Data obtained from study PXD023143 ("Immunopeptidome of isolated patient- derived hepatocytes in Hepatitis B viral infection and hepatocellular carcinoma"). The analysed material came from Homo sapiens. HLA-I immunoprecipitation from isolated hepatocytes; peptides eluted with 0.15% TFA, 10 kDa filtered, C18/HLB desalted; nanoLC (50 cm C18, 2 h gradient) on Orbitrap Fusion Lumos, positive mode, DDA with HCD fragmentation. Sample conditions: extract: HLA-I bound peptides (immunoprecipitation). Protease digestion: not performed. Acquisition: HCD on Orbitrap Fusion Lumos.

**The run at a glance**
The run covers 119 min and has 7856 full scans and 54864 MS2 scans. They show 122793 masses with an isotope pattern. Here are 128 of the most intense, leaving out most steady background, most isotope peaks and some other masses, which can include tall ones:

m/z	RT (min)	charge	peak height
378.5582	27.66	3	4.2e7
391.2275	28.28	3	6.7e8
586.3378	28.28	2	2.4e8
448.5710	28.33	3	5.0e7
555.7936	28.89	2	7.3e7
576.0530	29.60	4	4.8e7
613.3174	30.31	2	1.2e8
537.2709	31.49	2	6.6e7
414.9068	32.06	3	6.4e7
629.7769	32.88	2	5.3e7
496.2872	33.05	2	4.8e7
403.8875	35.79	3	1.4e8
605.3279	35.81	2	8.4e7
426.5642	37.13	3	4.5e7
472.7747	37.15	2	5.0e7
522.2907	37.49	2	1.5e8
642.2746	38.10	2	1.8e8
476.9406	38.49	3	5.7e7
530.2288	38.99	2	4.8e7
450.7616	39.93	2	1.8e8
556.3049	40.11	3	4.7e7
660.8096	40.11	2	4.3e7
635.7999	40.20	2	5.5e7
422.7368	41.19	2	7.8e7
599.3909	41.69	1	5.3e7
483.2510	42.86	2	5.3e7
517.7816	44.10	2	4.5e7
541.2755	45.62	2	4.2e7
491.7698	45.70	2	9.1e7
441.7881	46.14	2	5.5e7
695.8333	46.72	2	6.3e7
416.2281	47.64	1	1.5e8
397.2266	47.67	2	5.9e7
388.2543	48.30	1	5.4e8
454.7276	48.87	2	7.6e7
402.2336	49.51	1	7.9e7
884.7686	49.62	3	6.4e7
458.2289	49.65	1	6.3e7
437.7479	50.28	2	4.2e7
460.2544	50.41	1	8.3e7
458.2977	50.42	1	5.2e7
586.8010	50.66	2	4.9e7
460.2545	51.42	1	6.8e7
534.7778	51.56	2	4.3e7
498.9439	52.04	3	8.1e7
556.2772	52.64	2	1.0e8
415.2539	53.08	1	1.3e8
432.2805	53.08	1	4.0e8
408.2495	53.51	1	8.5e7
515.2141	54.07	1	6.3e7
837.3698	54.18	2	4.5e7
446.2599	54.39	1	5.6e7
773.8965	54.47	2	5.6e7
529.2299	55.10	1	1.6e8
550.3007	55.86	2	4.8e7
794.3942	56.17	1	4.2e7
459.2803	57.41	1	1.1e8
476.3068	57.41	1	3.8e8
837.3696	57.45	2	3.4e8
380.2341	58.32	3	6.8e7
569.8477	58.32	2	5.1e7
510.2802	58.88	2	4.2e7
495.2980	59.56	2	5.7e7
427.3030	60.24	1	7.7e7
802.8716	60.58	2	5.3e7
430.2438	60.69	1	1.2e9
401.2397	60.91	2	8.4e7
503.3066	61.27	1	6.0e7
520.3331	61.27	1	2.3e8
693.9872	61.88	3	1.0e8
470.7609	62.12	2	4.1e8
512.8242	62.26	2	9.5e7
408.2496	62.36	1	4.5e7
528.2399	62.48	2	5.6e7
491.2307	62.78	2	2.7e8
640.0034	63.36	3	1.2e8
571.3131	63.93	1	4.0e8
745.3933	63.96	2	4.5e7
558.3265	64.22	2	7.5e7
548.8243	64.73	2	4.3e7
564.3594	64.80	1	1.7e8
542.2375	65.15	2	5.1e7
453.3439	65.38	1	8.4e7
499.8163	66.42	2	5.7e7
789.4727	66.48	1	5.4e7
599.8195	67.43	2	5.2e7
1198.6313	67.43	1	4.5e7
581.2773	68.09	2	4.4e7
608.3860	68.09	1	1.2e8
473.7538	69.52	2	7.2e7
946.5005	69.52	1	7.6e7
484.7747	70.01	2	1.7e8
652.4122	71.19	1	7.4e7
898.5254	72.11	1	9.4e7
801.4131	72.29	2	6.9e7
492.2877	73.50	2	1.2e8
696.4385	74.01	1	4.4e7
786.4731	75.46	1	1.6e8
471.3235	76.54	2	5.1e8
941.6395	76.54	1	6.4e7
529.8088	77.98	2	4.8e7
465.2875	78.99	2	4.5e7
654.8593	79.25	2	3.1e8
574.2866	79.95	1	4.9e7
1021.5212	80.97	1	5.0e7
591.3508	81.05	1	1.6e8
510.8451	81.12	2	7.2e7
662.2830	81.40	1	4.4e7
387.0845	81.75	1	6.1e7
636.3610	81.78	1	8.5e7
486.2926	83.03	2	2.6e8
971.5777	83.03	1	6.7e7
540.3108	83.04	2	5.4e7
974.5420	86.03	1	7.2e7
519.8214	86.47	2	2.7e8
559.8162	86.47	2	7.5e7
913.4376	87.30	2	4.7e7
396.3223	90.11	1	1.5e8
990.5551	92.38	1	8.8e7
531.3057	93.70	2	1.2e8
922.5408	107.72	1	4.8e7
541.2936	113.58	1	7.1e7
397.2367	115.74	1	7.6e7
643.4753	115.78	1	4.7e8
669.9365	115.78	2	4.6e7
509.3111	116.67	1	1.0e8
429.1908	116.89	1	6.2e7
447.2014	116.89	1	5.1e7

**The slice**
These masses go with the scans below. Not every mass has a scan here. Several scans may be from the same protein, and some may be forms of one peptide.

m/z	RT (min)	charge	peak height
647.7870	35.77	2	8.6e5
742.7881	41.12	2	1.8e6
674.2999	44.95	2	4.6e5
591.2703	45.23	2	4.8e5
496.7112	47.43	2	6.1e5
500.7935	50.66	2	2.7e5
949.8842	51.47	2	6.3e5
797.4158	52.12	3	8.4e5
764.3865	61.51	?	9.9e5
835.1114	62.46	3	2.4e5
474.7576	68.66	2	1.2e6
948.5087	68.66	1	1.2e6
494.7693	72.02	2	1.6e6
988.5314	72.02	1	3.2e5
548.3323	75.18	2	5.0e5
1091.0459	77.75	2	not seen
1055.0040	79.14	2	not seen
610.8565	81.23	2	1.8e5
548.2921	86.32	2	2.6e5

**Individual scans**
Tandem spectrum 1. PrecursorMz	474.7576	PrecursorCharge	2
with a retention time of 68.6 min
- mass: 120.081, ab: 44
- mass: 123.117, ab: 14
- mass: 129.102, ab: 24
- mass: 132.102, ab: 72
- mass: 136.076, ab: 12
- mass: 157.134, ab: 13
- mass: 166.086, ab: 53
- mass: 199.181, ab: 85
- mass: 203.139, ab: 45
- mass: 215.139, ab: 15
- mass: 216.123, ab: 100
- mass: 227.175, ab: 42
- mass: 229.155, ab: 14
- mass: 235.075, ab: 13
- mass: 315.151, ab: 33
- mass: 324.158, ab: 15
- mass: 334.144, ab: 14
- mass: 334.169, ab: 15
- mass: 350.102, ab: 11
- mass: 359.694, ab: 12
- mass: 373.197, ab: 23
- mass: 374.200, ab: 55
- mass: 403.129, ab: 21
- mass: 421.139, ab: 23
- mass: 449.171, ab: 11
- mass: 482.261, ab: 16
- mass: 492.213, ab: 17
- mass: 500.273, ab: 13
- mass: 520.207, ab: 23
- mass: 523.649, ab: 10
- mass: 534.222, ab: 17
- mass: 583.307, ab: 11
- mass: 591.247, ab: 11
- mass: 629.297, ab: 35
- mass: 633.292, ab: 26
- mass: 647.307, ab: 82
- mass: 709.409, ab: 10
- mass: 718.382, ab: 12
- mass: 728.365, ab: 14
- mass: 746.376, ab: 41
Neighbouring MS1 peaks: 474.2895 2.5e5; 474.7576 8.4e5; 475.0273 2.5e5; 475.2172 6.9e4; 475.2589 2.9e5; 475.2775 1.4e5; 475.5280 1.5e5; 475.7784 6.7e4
Likeliest peptide: LLADSM(ox)VAL
Conf.: 99%
Peak assignments:
- 132.10: y_1
- 203.14: y_2
- 227.18: b_2
- 500.27: b_5
- 647.31: b_6
- 746.38: b_7
- 633.29: y_6-H2O
- 482.26: b_5-H2O
- 583.31: b_6-CH4SO
- 629.30: b_6-H2O
- 728.37: b_7-H2O
- 199.18: a_2
- 718.38: a_7
- 235.08: int. SM(ox)
- 334.14: int. SM(ox)V
- 350.10: int. DSM(ox)
- 421.14: int. ADSM(ox)
- 449.17: int. DSM(ox)V

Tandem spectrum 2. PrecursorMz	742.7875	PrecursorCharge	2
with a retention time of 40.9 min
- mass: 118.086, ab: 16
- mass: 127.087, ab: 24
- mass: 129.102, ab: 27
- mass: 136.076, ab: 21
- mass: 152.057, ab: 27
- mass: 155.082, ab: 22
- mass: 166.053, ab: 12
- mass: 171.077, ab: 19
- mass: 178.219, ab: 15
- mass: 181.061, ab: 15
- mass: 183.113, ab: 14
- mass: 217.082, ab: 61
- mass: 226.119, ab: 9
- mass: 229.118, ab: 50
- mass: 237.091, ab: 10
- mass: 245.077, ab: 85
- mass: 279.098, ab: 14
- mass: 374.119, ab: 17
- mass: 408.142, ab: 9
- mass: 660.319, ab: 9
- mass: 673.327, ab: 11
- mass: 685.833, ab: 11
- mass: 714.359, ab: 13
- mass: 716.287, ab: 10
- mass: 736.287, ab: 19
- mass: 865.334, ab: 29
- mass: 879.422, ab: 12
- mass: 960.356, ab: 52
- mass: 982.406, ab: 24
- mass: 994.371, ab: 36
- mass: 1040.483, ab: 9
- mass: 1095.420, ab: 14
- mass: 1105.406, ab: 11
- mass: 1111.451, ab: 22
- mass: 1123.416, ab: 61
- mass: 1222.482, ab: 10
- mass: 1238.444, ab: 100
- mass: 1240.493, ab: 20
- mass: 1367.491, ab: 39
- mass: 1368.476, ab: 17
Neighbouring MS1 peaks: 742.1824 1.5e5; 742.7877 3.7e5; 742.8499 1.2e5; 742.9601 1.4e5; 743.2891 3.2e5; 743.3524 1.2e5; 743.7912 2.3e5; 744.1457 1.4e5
Likeliest peptide: DEEEGRDEYDEV
Conf.: 99%
Peak assignments:
- 118.09: y_1
- 982.41: y_8
- 1111.45: y_9
- 1240.49: y_10
- 245.08: b_2
- 374.12: b_3
- 716.29: b_6
- 960.36: b_8
- 1123.42: b_9
- 1238.44: b_10
- 1367.49: b_11
- 229.12: y_2-H2O
- 1222.48: y_10-H2O
- 1105.41: b_9-H2O
- 217.08: a_2
- 1095.42: a_9
- 279.10: int. YD
- 408.14: int. DEY
- 136.08: imm. Y

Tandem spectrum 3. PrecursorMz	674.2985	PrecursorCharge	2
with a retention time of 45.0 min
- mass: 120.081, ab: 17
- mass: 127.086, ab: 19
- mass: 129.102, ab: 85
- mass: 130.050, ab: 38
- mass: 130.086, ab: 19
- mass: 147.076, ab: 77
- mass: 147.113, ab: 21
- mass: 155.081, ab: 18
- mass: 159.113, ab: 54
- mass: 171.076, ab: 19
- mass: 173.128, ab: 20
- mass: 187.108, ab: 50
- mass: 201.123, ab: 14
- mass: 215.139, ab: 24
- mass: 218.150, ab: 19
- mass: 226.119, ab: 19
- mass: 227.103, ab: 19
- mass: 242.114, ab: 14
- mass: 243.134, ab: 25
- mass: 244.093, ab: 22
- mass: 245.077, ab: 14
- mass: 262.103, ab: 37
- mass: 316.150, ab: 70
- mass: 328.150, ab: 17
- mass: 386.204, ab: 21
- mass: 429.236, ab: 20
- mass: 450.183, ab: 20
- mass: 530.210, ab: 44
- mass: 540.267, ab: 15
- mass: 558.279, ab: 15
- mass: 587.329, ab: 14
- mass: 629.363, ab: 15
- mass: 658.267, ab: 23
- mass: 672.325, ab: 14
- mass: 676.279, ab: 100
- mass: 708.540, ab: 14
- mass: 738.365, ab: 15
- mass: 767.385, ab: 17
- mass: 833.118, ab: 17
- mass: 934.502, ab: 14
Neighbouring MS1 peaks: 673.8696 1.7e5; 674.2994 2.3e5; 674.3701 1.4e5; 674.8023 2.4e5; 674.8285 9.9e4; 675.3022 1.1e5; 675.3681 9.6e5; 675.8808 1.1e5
Likeliest peptide: SVEIENPETSDQ
Conf.: 99%
Peak assignments:
- 147.08: y_1
- 262.10: y_2
- 450.18: y_4
- 676.28: y_6
- 187.11: b_2
- 316.15: b_3
- 429.24: b_4
- 558.28: b_5
- 672.33: b_6
- 130.05: y_1-NH3
- 244.09: y_2-H2O
- 245.08: y_2-NH3
- 658.27: y_6-H2O
- 540.27: b_5-H2O
- 159.11: a_2
- 215.14: int. EI-CO
- 227.10: int. PE
- 243.13: int. EI
- 328.15: int. PET
- 530.21: int. PETSD

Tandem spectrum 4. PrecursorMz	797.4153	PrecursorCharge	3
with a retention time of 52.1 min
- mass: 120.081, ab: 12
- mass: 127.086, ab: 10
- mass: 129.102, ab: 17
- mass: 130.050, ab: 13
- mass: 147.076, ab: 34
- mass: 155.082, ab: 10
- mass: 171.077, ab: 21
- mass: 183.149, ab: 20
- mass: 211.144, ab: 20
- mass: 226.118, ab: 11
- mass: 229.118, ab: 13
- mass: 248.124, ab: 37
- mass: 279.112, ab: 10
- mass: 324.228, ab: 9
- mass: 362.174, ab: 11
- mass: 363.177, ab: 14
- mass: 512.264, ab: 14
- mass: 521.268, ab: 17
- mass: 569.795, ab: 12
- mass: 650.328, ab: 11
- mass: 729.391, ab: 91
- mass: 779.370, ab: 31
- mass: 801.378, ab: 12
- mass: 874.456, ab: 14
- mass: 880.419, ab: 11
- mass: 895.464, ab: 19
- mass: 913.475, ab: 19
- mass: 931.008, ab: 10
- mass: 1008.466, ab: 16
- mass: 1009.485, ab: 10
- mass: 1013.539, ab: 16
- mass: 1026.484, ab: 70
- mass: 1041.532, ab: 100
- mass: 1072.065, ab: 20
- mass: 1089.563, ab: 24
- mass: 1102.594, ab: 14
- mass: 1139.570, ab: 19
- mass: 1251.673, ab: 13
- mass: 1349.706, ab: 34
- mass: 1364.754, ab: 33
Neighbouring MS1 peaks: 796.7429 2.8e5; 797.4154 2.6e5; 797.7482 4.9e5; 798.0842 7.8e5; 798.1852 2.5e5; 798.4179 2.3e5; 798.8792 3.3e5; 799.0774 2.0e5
Likeliest peptide: VLTRSGDPSQPLLPQHSSLETQ
Conf.: 90%
Peak assignments:
- 147.08: y_1
- 248.12: y_2
- 801.38: y_7
- 1026.48: y_9
- 1139.57: y_10
- 1349.71: y_12
- 729.39: b_7
- 913.48: b_9
- 1041.53: b_10
- 521.27: b_10^2
- 569.80: b_11^2
- 1251.67: b_12
- 1364.75: b_13
- 1072.07: b_20^2
- 130.05: y_1-NH3
- 1008.47: y_9-H2O
- 895.46: b_9-H2O
- 512.26: b_10-H2O^2
- 1013.54: a_10
- 183.15: int. PL-CO
- 211.14: int. PL
- 226.12: int. QP
- 324.23: int. PLL
- 363.18: int. PQH
- 650.33: int. PQHSSL

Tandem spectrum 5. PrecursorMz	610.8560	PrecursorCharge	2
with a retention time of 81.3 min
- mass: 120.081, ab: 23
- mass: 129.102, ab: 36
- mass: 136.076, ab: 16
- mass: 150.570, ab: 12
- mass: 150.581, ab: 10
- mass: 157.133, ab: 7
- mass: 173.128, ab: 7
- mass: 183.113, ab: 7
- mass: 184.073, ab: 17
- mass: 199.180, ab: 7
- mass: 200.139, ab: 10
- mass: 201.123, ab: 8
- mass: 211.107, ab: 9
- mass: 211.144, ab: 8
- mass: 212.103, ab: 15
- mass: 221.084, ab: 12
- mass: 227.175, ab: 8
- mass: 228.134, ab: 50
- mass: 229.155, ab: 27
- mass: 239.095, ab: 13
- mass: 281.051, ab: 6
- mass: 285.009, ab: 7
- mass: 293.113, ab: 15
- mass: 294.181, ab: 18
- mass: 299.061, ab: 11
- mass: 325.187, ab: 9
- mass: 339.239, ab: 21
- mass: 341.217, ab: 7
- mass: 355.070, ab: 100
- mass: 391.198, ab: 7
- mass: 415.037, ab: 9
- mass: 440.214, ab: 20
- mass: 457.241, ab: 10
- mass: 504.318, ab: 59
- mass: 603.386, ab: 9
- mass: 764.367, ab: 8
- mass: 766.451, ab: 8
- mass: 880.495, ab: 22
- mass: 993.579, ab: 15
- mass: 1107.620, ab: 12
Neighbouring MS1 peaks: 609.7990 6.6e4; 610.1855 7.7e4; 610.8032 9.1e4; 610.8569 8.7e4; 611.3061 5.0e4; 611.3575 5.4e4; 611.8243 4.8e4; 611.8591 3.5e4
Likeliest peptide: ININYVPLKF
Conf.: 99%
Peak assignments:
- 294.18: y_2
- 504.32: y_4
- 603.39: y_5
- 766.45: y_6
- 880.50: y_7
- 993.58: y_8
- 1107.62: y_9
- 228.13: b_2
- 341.22: b_3
- 211.11: b_2-NH3
- 200.14: a_2
- 339.24: int. PLK
- 391.20: int. INY
- 120.08: imm. F
- 136.08: imm. Y

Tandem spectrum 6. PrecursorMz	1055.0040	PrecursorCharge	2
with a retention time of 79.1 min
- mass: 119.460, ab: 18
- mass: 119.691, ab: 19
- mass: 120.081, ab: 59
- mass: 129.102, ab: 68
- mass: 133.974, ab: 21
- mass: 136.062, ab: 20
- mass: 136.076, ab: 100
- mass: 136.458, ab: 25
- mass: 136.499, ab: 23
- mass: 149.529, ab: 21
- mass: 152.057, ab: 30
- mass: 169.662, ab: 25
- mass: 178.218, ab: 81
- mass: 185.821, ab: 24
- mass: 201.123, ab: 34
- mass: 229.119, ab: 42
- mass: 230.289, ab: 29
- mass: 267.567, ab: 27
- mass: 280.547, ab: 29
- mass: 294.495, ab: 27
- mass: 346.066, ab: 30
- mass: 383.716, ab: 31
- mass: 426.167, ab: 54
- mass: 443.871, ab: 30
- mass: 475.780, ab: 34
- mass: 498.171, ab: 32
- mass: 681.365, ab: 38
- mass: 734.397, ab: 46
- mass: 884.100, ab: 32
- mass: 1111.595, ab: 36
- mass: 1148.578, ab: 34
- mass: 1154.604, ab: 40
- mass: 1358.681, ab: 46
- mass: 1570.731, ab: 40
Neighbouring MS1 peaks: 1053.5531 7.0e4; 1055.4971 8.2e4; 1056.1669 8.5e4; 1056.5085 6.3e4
Likeliest peptide: unassigned

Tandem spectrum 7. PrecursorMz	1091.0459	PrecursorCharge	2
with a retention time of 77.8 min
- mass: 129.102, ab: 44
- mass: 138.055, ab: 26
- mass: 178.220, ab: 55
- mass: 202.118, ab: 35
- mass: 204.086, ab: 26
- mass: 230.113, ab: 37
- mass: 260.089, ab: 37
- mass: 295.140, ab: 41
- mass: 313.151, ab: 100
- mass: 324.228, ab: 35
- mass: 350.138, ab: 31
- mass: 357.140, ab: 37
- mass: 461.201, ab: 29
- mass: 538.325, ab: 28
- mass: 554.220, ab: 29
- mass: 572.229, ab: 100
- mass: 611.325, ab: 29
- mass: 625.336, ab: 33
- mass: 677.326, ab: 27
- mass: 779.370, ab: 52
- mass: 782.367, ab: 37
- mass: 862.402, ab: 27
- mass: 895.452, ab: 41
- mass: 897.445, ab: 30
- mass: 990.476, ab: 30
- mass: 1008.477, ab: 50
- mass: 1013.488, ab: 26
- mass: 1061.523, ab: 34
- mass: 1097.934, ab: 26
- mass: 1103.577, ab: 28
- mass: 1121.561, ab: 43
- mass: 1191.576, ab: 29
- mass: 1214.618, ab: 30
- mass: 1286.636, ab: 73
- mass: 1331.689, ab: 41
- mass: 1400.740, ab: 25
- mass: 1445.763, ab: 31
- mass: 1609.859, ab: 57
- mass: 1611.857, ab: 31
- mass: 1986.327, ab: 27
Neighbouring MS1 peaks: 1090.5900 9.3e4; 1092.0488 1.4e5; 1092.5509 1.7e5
Likeliest peptide: SGDPSQPLLPQHSSLETQLF
Conf.: 90%
Peak assignments:
- 1061.52: y_9
- 1286.64: y_11
- 1609.86: y_14
- 260.09: b_3
- 357.14: b_4
- 572.23: b_6
- 782.37: b_8
- 895.45: b_9
- 554.22: b_6-H2O
- 295.14: int. PSQ-H2O
- 313.15: int. PSQ
- 324.23: int. PLL

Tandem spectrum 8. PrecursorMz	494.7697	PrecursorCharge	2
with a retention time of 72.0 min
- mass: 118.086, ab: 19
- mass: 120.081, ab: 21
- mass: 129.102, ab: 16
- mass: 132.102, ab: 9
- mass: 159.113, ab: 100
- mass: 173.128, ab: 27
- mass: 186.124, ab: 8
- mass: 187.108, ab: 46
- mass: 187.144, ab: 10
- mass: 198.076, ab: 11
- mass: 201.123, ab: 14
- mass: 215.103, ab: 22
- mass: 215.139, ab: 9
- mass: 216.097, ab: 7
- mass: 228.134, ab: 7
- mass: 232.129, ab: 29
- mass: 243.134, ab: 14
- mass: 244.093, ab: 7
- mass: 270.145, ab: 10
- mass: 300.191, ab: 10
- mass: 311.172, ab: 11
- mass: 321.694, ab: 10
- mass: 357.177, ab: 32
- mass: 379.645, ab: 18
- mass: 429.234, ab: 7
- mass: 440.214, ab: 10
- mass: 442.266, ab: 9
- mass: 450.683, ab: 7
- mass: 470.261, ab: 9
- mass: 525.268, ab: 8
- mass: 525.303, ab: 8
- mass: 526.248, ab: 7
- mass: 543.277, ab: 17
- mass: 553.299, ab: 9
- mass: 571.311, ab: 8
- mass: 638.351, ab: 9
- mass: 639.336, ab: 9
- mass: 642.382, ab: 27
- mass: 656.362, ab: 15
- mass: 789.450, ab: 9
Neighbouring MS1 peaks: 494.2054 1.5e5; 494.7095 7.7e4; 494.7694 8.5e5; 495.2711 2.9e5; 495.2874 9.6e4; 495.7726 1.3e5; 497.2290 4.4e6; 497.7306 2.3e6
Likeliest peptide: SVLENLTNV
Conf.: 99%
Peak assignments:
- 118.09: y_1
- 232.13: y_2
- 187.11: b_2
- 300.19: b_3
- 429.23: b_4
- 543.28: b_5
- 656.36: b_6
- 215.10: y_2-NH3
- 525.27: b_5-H2O
- 526.25: b_5-NH3
- 638.35: b_6-H2O
- 639.34: b_6-NH3
- 159.11: a_2
- 187.14: int. LT-CO
- 215.14: int. LT
- 216.10: int. TN
- 228.13: int. NL
- 243.13: int. LE
- 244.09: int. EN
- 357.18: int. LEN
- 470.26: int. LENL

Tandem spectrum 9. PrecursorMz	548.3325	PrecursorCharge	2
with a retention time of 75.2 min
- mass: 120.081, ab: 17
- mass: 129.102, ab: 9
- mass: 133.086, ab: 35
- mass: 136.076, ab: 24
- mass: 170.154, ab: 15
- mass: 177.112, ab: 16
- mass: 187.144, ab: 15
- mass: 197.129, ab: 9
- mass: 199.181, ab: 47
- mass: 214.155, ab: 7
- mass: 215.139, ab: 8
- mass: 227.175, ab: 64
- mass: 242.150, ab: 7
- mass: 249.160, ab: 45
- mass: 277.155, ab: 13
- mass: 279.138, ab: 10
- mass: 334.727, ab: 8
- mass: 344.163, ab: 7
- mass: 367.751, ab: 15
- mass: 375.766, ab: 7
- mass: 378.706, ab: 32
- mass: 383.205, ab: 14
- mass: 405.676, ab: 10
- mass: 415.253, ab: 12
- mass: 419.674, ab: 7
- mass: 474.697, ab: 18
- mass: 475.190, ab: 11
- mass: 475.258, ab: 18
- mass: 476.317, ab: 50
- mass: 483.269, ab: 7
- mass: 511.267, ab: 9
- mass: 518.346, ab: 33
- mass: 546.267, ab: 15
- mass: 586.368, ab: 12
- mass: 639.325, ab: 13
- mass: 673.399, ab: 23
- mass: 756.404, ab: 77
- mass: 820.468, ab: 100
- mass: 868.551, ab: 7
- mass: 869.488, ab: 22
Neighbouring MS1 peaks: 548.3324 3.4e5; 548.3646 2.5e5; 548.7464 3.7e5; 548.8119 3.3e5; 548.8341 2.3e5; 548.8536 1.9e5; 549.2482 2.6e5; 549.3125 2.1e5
Likeliest peptide: LLLPIYHQV
Conf.: 98%
Peak assignments:
- 383.21: y_3
- 546.27: y_4
- 756.40: y_6
- 378.71: y_6^2
- 869.49: y_7
- 227.18: b_2
- 199.18: a_2
- 511.27: int. PIYH
- 639.33: int. PIYHQ
- 136.08: imm. Y

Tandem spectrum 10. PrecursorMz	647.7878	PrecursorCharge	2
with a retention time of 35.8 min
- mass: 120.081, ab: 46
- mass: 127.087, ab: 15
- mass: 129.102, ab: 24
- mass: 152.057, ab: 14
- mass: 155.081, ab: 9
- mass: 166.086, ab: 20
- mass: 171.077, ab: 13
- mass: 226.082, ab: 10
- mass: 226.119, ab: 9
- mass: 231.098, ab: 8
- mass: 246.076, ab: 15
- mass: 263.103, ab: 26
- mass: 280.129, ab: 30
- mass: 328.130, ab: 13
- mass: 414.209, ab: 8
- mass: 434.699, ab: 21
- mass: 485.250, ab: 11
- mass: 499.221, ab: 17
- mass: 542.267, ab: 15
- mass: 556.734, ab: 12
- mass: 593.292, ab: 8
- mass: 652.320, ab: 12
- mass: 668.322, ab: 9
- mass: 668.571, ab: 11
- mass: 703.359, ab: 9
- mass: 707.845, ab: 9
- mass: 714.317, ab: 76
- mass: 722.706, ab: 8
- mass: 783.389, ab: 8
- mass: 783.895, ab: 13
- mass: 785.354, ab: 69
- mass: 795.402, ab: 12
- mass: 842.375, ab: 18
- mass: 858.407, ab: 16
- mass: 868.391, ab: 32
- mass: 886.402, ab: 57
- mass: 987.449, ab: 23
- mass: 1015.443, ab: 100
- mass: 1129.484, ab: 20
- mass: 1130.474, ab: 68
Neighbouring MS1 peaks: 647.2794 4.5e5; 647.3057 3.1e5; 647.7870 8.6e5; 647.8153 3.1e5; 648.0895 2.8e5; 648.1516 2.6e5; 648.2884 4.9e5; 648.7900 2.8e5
Likeliest peptide: REQAGGDATENF
Conf.: 99%
Peak assignments:
- 166.09: y_1
- 280.13: y_2
- 414.21: b_3
- 485.25: b_4
- 542.27: b_5
- 714.32: b_7
- 785.35: b_8
- 886.40: b_9
- 1015.44: b_10
- 1129.48: b_11
- 263.10: y_2-NH3
- 868.39: b_9-H2O
- 434.70: b_9-H2O^2
- 499.22: b_10-H2O^2
- 556.73: b_11-NH3^2
- 858.41: a_9
- 987.45: a_10
- 231.10: int. TE
- 120.08: imm. F

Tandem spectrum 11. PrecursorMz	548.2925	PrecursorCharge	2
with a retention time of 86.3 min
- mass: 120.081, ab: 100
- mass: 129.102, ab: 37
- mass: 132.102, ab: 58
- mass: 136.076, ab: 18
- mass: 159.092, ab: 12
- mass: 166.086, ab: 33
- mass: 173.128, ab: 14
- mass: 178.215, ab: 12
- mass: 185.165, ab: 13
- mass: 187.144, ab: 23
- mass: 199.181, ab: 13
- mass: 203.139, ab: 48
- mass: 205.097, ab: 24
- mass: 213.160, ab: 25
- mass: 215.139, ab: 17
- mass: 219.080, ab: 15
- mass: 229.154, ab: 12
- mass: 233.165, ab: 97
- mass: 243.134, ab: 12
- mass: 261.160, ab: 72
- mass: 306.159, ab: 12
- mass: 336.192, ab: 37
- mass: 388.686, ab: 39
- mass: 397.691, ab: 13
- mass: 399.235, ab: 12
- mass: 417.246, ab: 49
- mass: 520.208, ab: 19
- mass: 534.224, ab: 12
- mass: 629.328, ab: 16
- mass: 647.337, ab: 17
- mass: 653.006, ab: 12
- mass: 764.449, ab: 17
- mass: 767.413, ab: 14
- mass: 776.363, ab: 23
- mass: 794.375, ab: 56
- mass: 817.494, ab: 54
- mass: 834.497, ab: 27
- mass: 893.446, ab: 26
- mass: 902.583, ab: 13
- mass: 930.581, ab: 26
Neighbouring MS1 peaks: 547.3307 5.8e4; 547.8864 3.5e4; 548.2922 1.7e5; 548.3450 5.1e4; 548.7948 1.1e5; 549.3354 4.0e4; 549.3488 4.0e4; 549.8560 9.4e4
Compared with scan 1, this peptide measures about 147.07 Da heavier. Recurring here: that scan's y_1 and y_2. Moved by the same mass: that scan's b_5 to 647.34 (b_6 here), b_6 to 794.38 (b_7 here), b_7 to 893.45 (b_8 here).
Likeliest peptide: FLLADSM(ox)VAL
Conf.: 99%
Peak assignments:
- 132.10: y_1
- 203.14: y_2
- 261.16: b_2
- 647.34: b_6
- 794.38: b_7
- 893.45: b_8
- 629.33: b_6-H2O
- 776.36: b_7-H2O
- 233.17: a_2
- 120.08: imm. F

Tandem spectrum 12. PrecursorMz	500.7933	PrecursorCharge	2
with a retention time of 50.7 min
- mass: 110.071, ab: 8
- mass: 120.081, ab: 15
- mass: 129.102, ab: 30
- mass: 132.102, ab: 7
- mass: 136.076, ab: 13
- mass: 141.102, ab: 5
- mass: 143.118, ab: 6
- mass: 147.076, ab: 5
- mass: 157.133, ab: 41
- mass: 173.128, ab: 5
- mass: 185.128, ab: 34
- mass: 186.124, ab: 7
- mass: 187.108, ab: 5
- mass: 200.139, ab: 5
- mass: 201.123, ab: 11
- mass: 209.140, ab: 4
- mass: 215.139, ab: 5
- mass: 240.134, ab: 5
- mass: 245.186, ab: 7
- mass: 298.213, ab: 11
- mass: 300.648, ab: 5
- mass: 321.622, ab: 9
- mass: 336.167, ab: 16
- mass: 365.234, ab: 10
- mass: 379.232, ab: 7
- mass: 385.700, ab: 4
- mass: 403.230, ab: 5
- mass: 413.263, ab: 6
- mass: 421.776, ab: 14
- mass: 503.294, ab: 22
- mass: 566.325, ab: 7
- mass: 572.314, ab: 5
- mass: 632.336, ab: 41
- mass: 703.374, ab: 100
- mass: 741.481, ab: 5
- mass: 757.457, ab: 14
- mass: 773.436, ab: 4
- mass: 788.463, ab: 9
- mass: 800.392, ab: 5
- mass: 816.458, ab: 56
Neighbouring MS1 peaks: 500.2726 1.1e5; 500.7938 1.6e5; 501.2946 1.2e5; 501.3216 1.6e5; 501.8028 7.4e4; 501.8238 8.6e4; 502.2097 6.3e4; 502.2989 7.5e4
Likeliest peptide: ALIAESQRL
Conf.: 99%
Peak assignments:
- 132.10: y_1
- 503.29: y_4
- 632.34: y_5
- 703.37: y_6
- 816.46: y_7
- 185.13: b_2
- 298.21: b_3
- 157.13: a_2

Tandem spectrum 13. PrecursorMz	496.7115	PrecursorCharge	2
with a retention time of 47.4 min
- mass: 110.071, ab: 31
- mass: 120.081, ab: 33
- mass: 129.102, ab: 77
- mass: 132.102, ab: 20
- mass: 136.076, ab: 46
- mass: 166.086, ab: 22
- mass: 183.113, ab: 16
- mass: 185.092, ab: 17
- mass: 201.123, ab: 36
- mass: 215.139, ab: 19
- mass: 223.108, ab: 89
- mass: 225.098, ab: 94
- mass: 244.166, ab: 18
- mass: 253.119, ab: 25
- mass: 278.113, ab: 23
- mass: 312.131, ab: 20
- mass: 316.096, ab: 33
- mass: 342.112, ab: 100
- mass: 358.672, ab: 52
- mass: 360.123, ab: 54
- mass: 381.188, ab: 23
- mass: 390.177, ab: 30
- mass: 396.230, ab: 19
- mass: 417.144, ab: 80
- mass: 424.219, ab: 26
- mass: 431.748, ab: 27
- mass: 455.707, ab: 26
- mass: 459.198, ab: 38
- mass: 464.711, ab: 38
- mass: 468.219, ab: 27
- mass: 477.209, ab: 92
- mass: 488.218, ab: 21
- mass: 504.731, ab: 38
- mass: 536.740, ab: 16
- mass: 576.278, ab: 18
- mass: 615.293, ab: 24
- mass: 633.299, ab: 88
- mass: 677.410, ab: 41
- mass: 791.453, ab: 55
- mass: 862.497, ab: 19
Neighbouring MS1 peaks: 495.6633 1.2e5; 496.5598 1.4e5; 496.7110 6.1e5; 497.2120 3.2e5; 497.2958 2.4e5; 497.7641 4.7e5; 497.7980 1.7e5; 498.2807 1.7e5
Likeliest peptide: (pyro)-QTM(ox)GVSHSF
Conf.: 99%
Peak assignments:
- 166.09: y_1
- 253.12: y_2
- 390.18: y_3
- 477.21: y_4
- 576.28: y_5
- 633.30: y_6
- 360.12: b_3
- 417.14: b_4
- 459.20: y_4-H2O
- 615.29: y_6-H2O
- 342.11: b_3-H2O
- 185.09: a_2
- 464.71: p-CH4SO^2
- 225.10: int. SH
- 312.13: int. SHS
- 381.19: int. GVSH
- 110.07: imm. H
- 120.08: imm. F

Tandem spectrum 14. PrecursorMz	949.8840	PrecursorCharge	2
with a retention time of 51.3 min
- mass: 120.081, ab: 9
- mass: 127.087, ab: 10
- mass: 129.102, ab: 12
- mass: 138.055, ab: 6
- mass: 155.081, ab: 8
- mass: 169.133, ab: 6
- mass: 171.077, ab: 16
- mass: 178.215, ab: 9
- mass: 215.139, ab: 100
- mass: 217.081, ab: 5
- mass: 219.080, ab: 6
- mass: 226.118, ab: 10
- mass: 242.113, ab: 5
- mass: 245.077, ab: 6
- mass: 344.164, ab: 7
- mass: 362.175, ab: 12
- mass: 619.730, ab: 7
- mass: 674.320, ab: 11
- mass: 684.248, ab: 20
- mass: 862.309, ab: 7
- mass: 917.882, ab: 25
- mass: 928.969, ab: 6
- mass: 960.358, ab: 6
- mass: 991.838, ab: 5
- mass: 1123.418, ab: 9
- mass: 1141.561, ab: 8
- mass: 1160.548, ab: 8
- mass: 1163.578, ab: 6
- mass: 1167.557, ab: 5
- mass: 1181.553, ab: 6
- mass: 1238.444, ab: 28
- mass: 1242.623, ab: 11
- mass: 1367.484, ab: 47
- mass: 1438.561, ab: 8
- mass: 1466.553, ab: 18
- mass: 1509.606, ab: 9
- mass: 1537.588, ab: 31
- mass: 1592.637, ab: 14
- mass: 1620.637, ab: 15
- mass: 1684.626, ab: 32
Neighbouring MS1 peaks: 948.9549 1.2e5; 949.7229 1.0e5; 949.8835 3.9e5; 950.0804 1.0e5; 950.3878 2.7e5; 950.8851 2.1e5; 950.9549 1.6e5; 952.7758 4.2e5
Compared with scan 2, the neutral mass is about 414.19 Da heavier. Shared peaks include scan 2's b_2, b_8, b_9, b_10 and b_11.
Likeliest peptide: DEEEGRDEYDEVAM(ox)PV
Conf.: 99%
Peak assignments:
- 215.14: y_2
- 362.18: y_3
- 245.08: b_2
- 960.36: b_8
- 1123.42: b_9
- 1238.44: b_10
- 619.73: b_10^2
- 1367.48: b_11
- 684.25: b_11^2
- 1466.55: b_12
- 1537.59: b_13
- 1684.63: b_14
- 344.16: y_3-H2O
- 1620.64: b_14-CH4SO
- 217.08: a_2
- 1438.56: a_12
- 1509.61: a_13
- 917.88: p-CH4SO^2
- 219.08: int. AM(ox)

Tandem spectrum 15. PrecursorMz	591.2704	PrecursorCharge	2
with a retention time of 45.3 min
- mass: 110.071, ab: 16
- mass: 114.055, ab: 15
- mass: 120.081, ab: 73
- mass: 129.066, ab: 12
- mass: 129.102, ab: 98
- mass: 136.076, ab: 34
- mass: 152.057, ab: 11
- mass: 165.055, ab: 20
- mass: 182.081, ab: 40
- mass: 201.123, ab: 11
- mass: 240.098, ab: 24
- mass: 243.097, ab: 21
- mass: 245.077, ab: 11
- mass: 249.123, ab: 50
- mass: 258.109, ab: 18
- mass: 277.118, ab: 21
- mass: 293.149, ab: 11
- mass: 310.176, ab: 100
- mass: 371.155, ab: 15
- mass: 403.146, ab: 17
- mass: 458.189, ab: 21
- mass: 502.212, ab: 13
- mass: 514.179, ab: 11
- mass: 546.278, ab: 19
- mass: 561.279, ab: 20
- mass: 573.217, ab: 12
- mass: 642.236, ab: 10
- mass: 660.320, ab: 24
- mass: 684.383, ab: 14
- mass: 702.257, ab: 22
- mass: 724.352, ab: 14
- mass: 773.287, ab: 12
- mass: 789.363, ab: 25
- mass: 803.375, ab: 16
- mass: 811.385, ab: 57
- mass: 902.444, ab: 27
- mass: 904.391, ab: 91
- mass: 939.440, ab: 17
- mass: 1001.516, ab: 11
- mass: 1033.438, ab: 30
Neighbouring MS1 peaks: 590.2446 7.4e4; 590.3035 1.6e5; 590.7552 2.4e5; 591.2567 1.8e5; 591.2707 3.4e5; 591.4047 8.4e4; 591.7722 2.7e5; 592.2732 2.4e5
Likeliest peptide: (ac)-AEQSDEAVKY
Conf.: 99%
Peak assignments:
- 182.08: y_1
- 310.18: y_2
- 724.35: y_6
- 811.39: y_7
- 939.44: y_8
- 114.06: b_1
- 243.10: b_2
- 371.16: b_3
- 458.19: b_4
- 573.22: b_5
- 702.26: b_6
- 773.29: b_7
- 293.15: y_2-NH3
- 403.15: int. SDEA
- 136.08: imm. Y
Looks chimeric with: FEDENGQRW [z=2] - b_2 277.12, y_4 546.28, y_5 660.32, y_6 789.36, y_7 904.39, y_8 1033.44

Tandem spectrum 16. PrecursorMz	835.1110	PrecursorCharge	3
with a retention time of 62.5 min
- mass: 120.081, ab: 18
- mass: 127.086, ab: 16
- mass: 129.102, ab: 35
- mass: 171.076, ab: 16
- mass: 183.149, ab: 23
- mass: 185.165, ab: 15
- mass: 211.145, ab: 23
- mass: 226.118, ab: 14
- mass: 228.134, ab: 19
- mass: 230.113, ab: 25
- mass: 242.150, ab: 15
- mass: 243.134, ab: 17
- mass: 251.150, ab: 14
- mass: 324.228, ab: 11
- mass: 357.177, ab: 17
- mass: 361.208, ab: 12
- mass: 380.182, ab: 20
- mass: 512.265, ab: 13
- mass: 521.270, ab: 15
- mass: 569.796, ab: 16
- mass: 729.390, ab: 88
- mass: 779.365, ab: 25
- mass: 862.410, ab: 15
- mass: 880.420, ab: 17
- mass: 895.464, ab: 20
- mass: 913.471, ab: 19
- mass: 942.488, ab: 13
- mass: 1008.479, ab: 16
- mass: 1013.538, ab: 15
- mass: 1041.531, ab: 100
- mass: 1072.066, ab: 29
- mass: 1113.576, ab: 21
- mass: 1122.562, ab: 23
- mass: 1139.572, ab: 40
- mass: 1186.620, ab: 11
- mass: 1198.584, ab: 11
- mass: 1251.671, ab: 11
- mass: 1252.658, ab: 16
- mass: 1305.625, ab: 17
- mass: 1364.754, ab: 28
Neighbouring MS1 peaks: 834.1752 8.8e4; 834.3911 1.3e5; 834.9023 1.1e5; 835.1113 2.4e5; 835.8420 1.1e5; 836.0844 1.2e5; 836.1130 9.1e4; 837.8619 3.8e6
Relative to scan 4, this peptide measures about 113.09 Da heavier. Recurring here: that scan's b_7, b_9, b_10, b_10^2, b_11^2, b_12, b_13 and b_20^2. Shifted by that mass: scan 4's y_2 to 361.21 (y_3 here), y_9 to 1139.57 (y_10 here), y_10 to 1252.66 (y_11 here).
Likeliest peptide: VLTRSGDPSQPLLPQHSSLETQL
Conf.: 90%
Peak assignments:
- 361.21: y_3
- 1139.57: y_10
- 1252.66: y_11
- 729.39: b_7
- 913.47: b_9
- 1041.53: b_10
- 521.27: b_10^2
- 569.80: b_11^2
- 1251.67: b_12
- 1364.75: b_13
- 1072.07: b_20^2
- 1186.62: b_22^2
- 242.15: y_2-H2O
- 243.13: y_2-NH3
- 895.46: b_9-H2O
- 512.27: b_10-H2O^2
- 942.49: b_18-NH3^2
- 1113.58: b_21-H2O^2
- 185.17: a_2
- 1013.54: a_10
- 183.15: int. PL-CO
- 211.15: int. PL
- 226.12: int. QP
- 230.11: int. TQ
- 324.23: int. PLL

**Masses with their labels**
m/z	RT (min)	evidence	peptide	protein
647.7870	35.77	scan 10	REQAGGDATENF	CYB5A
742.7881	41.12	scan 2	DEEEGRDEYDEV	SLC4A1
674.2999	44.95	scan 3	SVEIENPETSDQ	GYPA
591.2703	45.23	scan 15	(ac)-AEQSDEAVKY	CYB5A
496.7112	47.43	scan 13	(pyro)-QTM(ox)GVSHSF	MS4A7
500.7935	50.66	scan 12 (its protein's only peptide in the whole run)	ALIAESQRL	PHKB (rests on one peptide)
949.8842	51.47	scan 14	DEEEGRDEYDEVAM(ox)PV	SLC4A1
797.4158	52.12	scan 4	VLTRSGDPSQPLLPQHSSLETQ	SLC4A1
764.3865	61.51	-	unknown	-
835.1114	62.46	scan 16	VLTRSGDPSQPLLPQHSSLETQL	SLC4A1
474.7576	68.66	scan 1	LLADSM(ox)VAL	MS4A7
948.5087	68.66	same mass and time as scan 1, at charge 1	LLADSM(ox)VAL	MS4A7
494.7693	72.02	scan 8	SVLENLTNV	ACACB
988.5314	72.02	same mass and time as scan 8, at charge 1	SVLENLTNV	ACACB
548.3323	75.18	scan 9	LLLPIYHQV	ACACB
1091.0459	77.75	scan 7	SGDPSQPLLPQHSSLETQLF	SLC4A1
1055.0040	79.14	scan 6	unknown	-
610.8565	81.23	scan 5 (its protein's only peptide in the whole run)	ININYVPLKF	PXMP2 (rests on one peptide)
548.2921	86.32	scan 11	FLLADSM(ox)VAL	MS4A7

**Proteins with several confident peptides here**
- Scans 1, 11 and 13: 3 peptides of Membrane-spanning 4-domains subfamily A member 7 (MS4A7, Q9GZW8). These scans cover residues 6-14 and 133-142 of its 240 residues.
- Scans 2, 4, 7, 14 and 16: 5 peptides of Band 3 anion transport protein (SLC4A1, P02730). These scans cover residues 177-200 and 896-911 of its 911 residues.
- Scans 8 and 9: 2 peptides of Acetyl-CoA carboxylase 2 (ACACB, O00763). These scans cover residues 998-1006 and 2285-2293 of its 2458 residues.
- Scans 10 and 15: 2 peptides of Cytochrome b5 (CYB5A, P00167). These scans cover residues 2-11 and 52-63 of its 134 residues.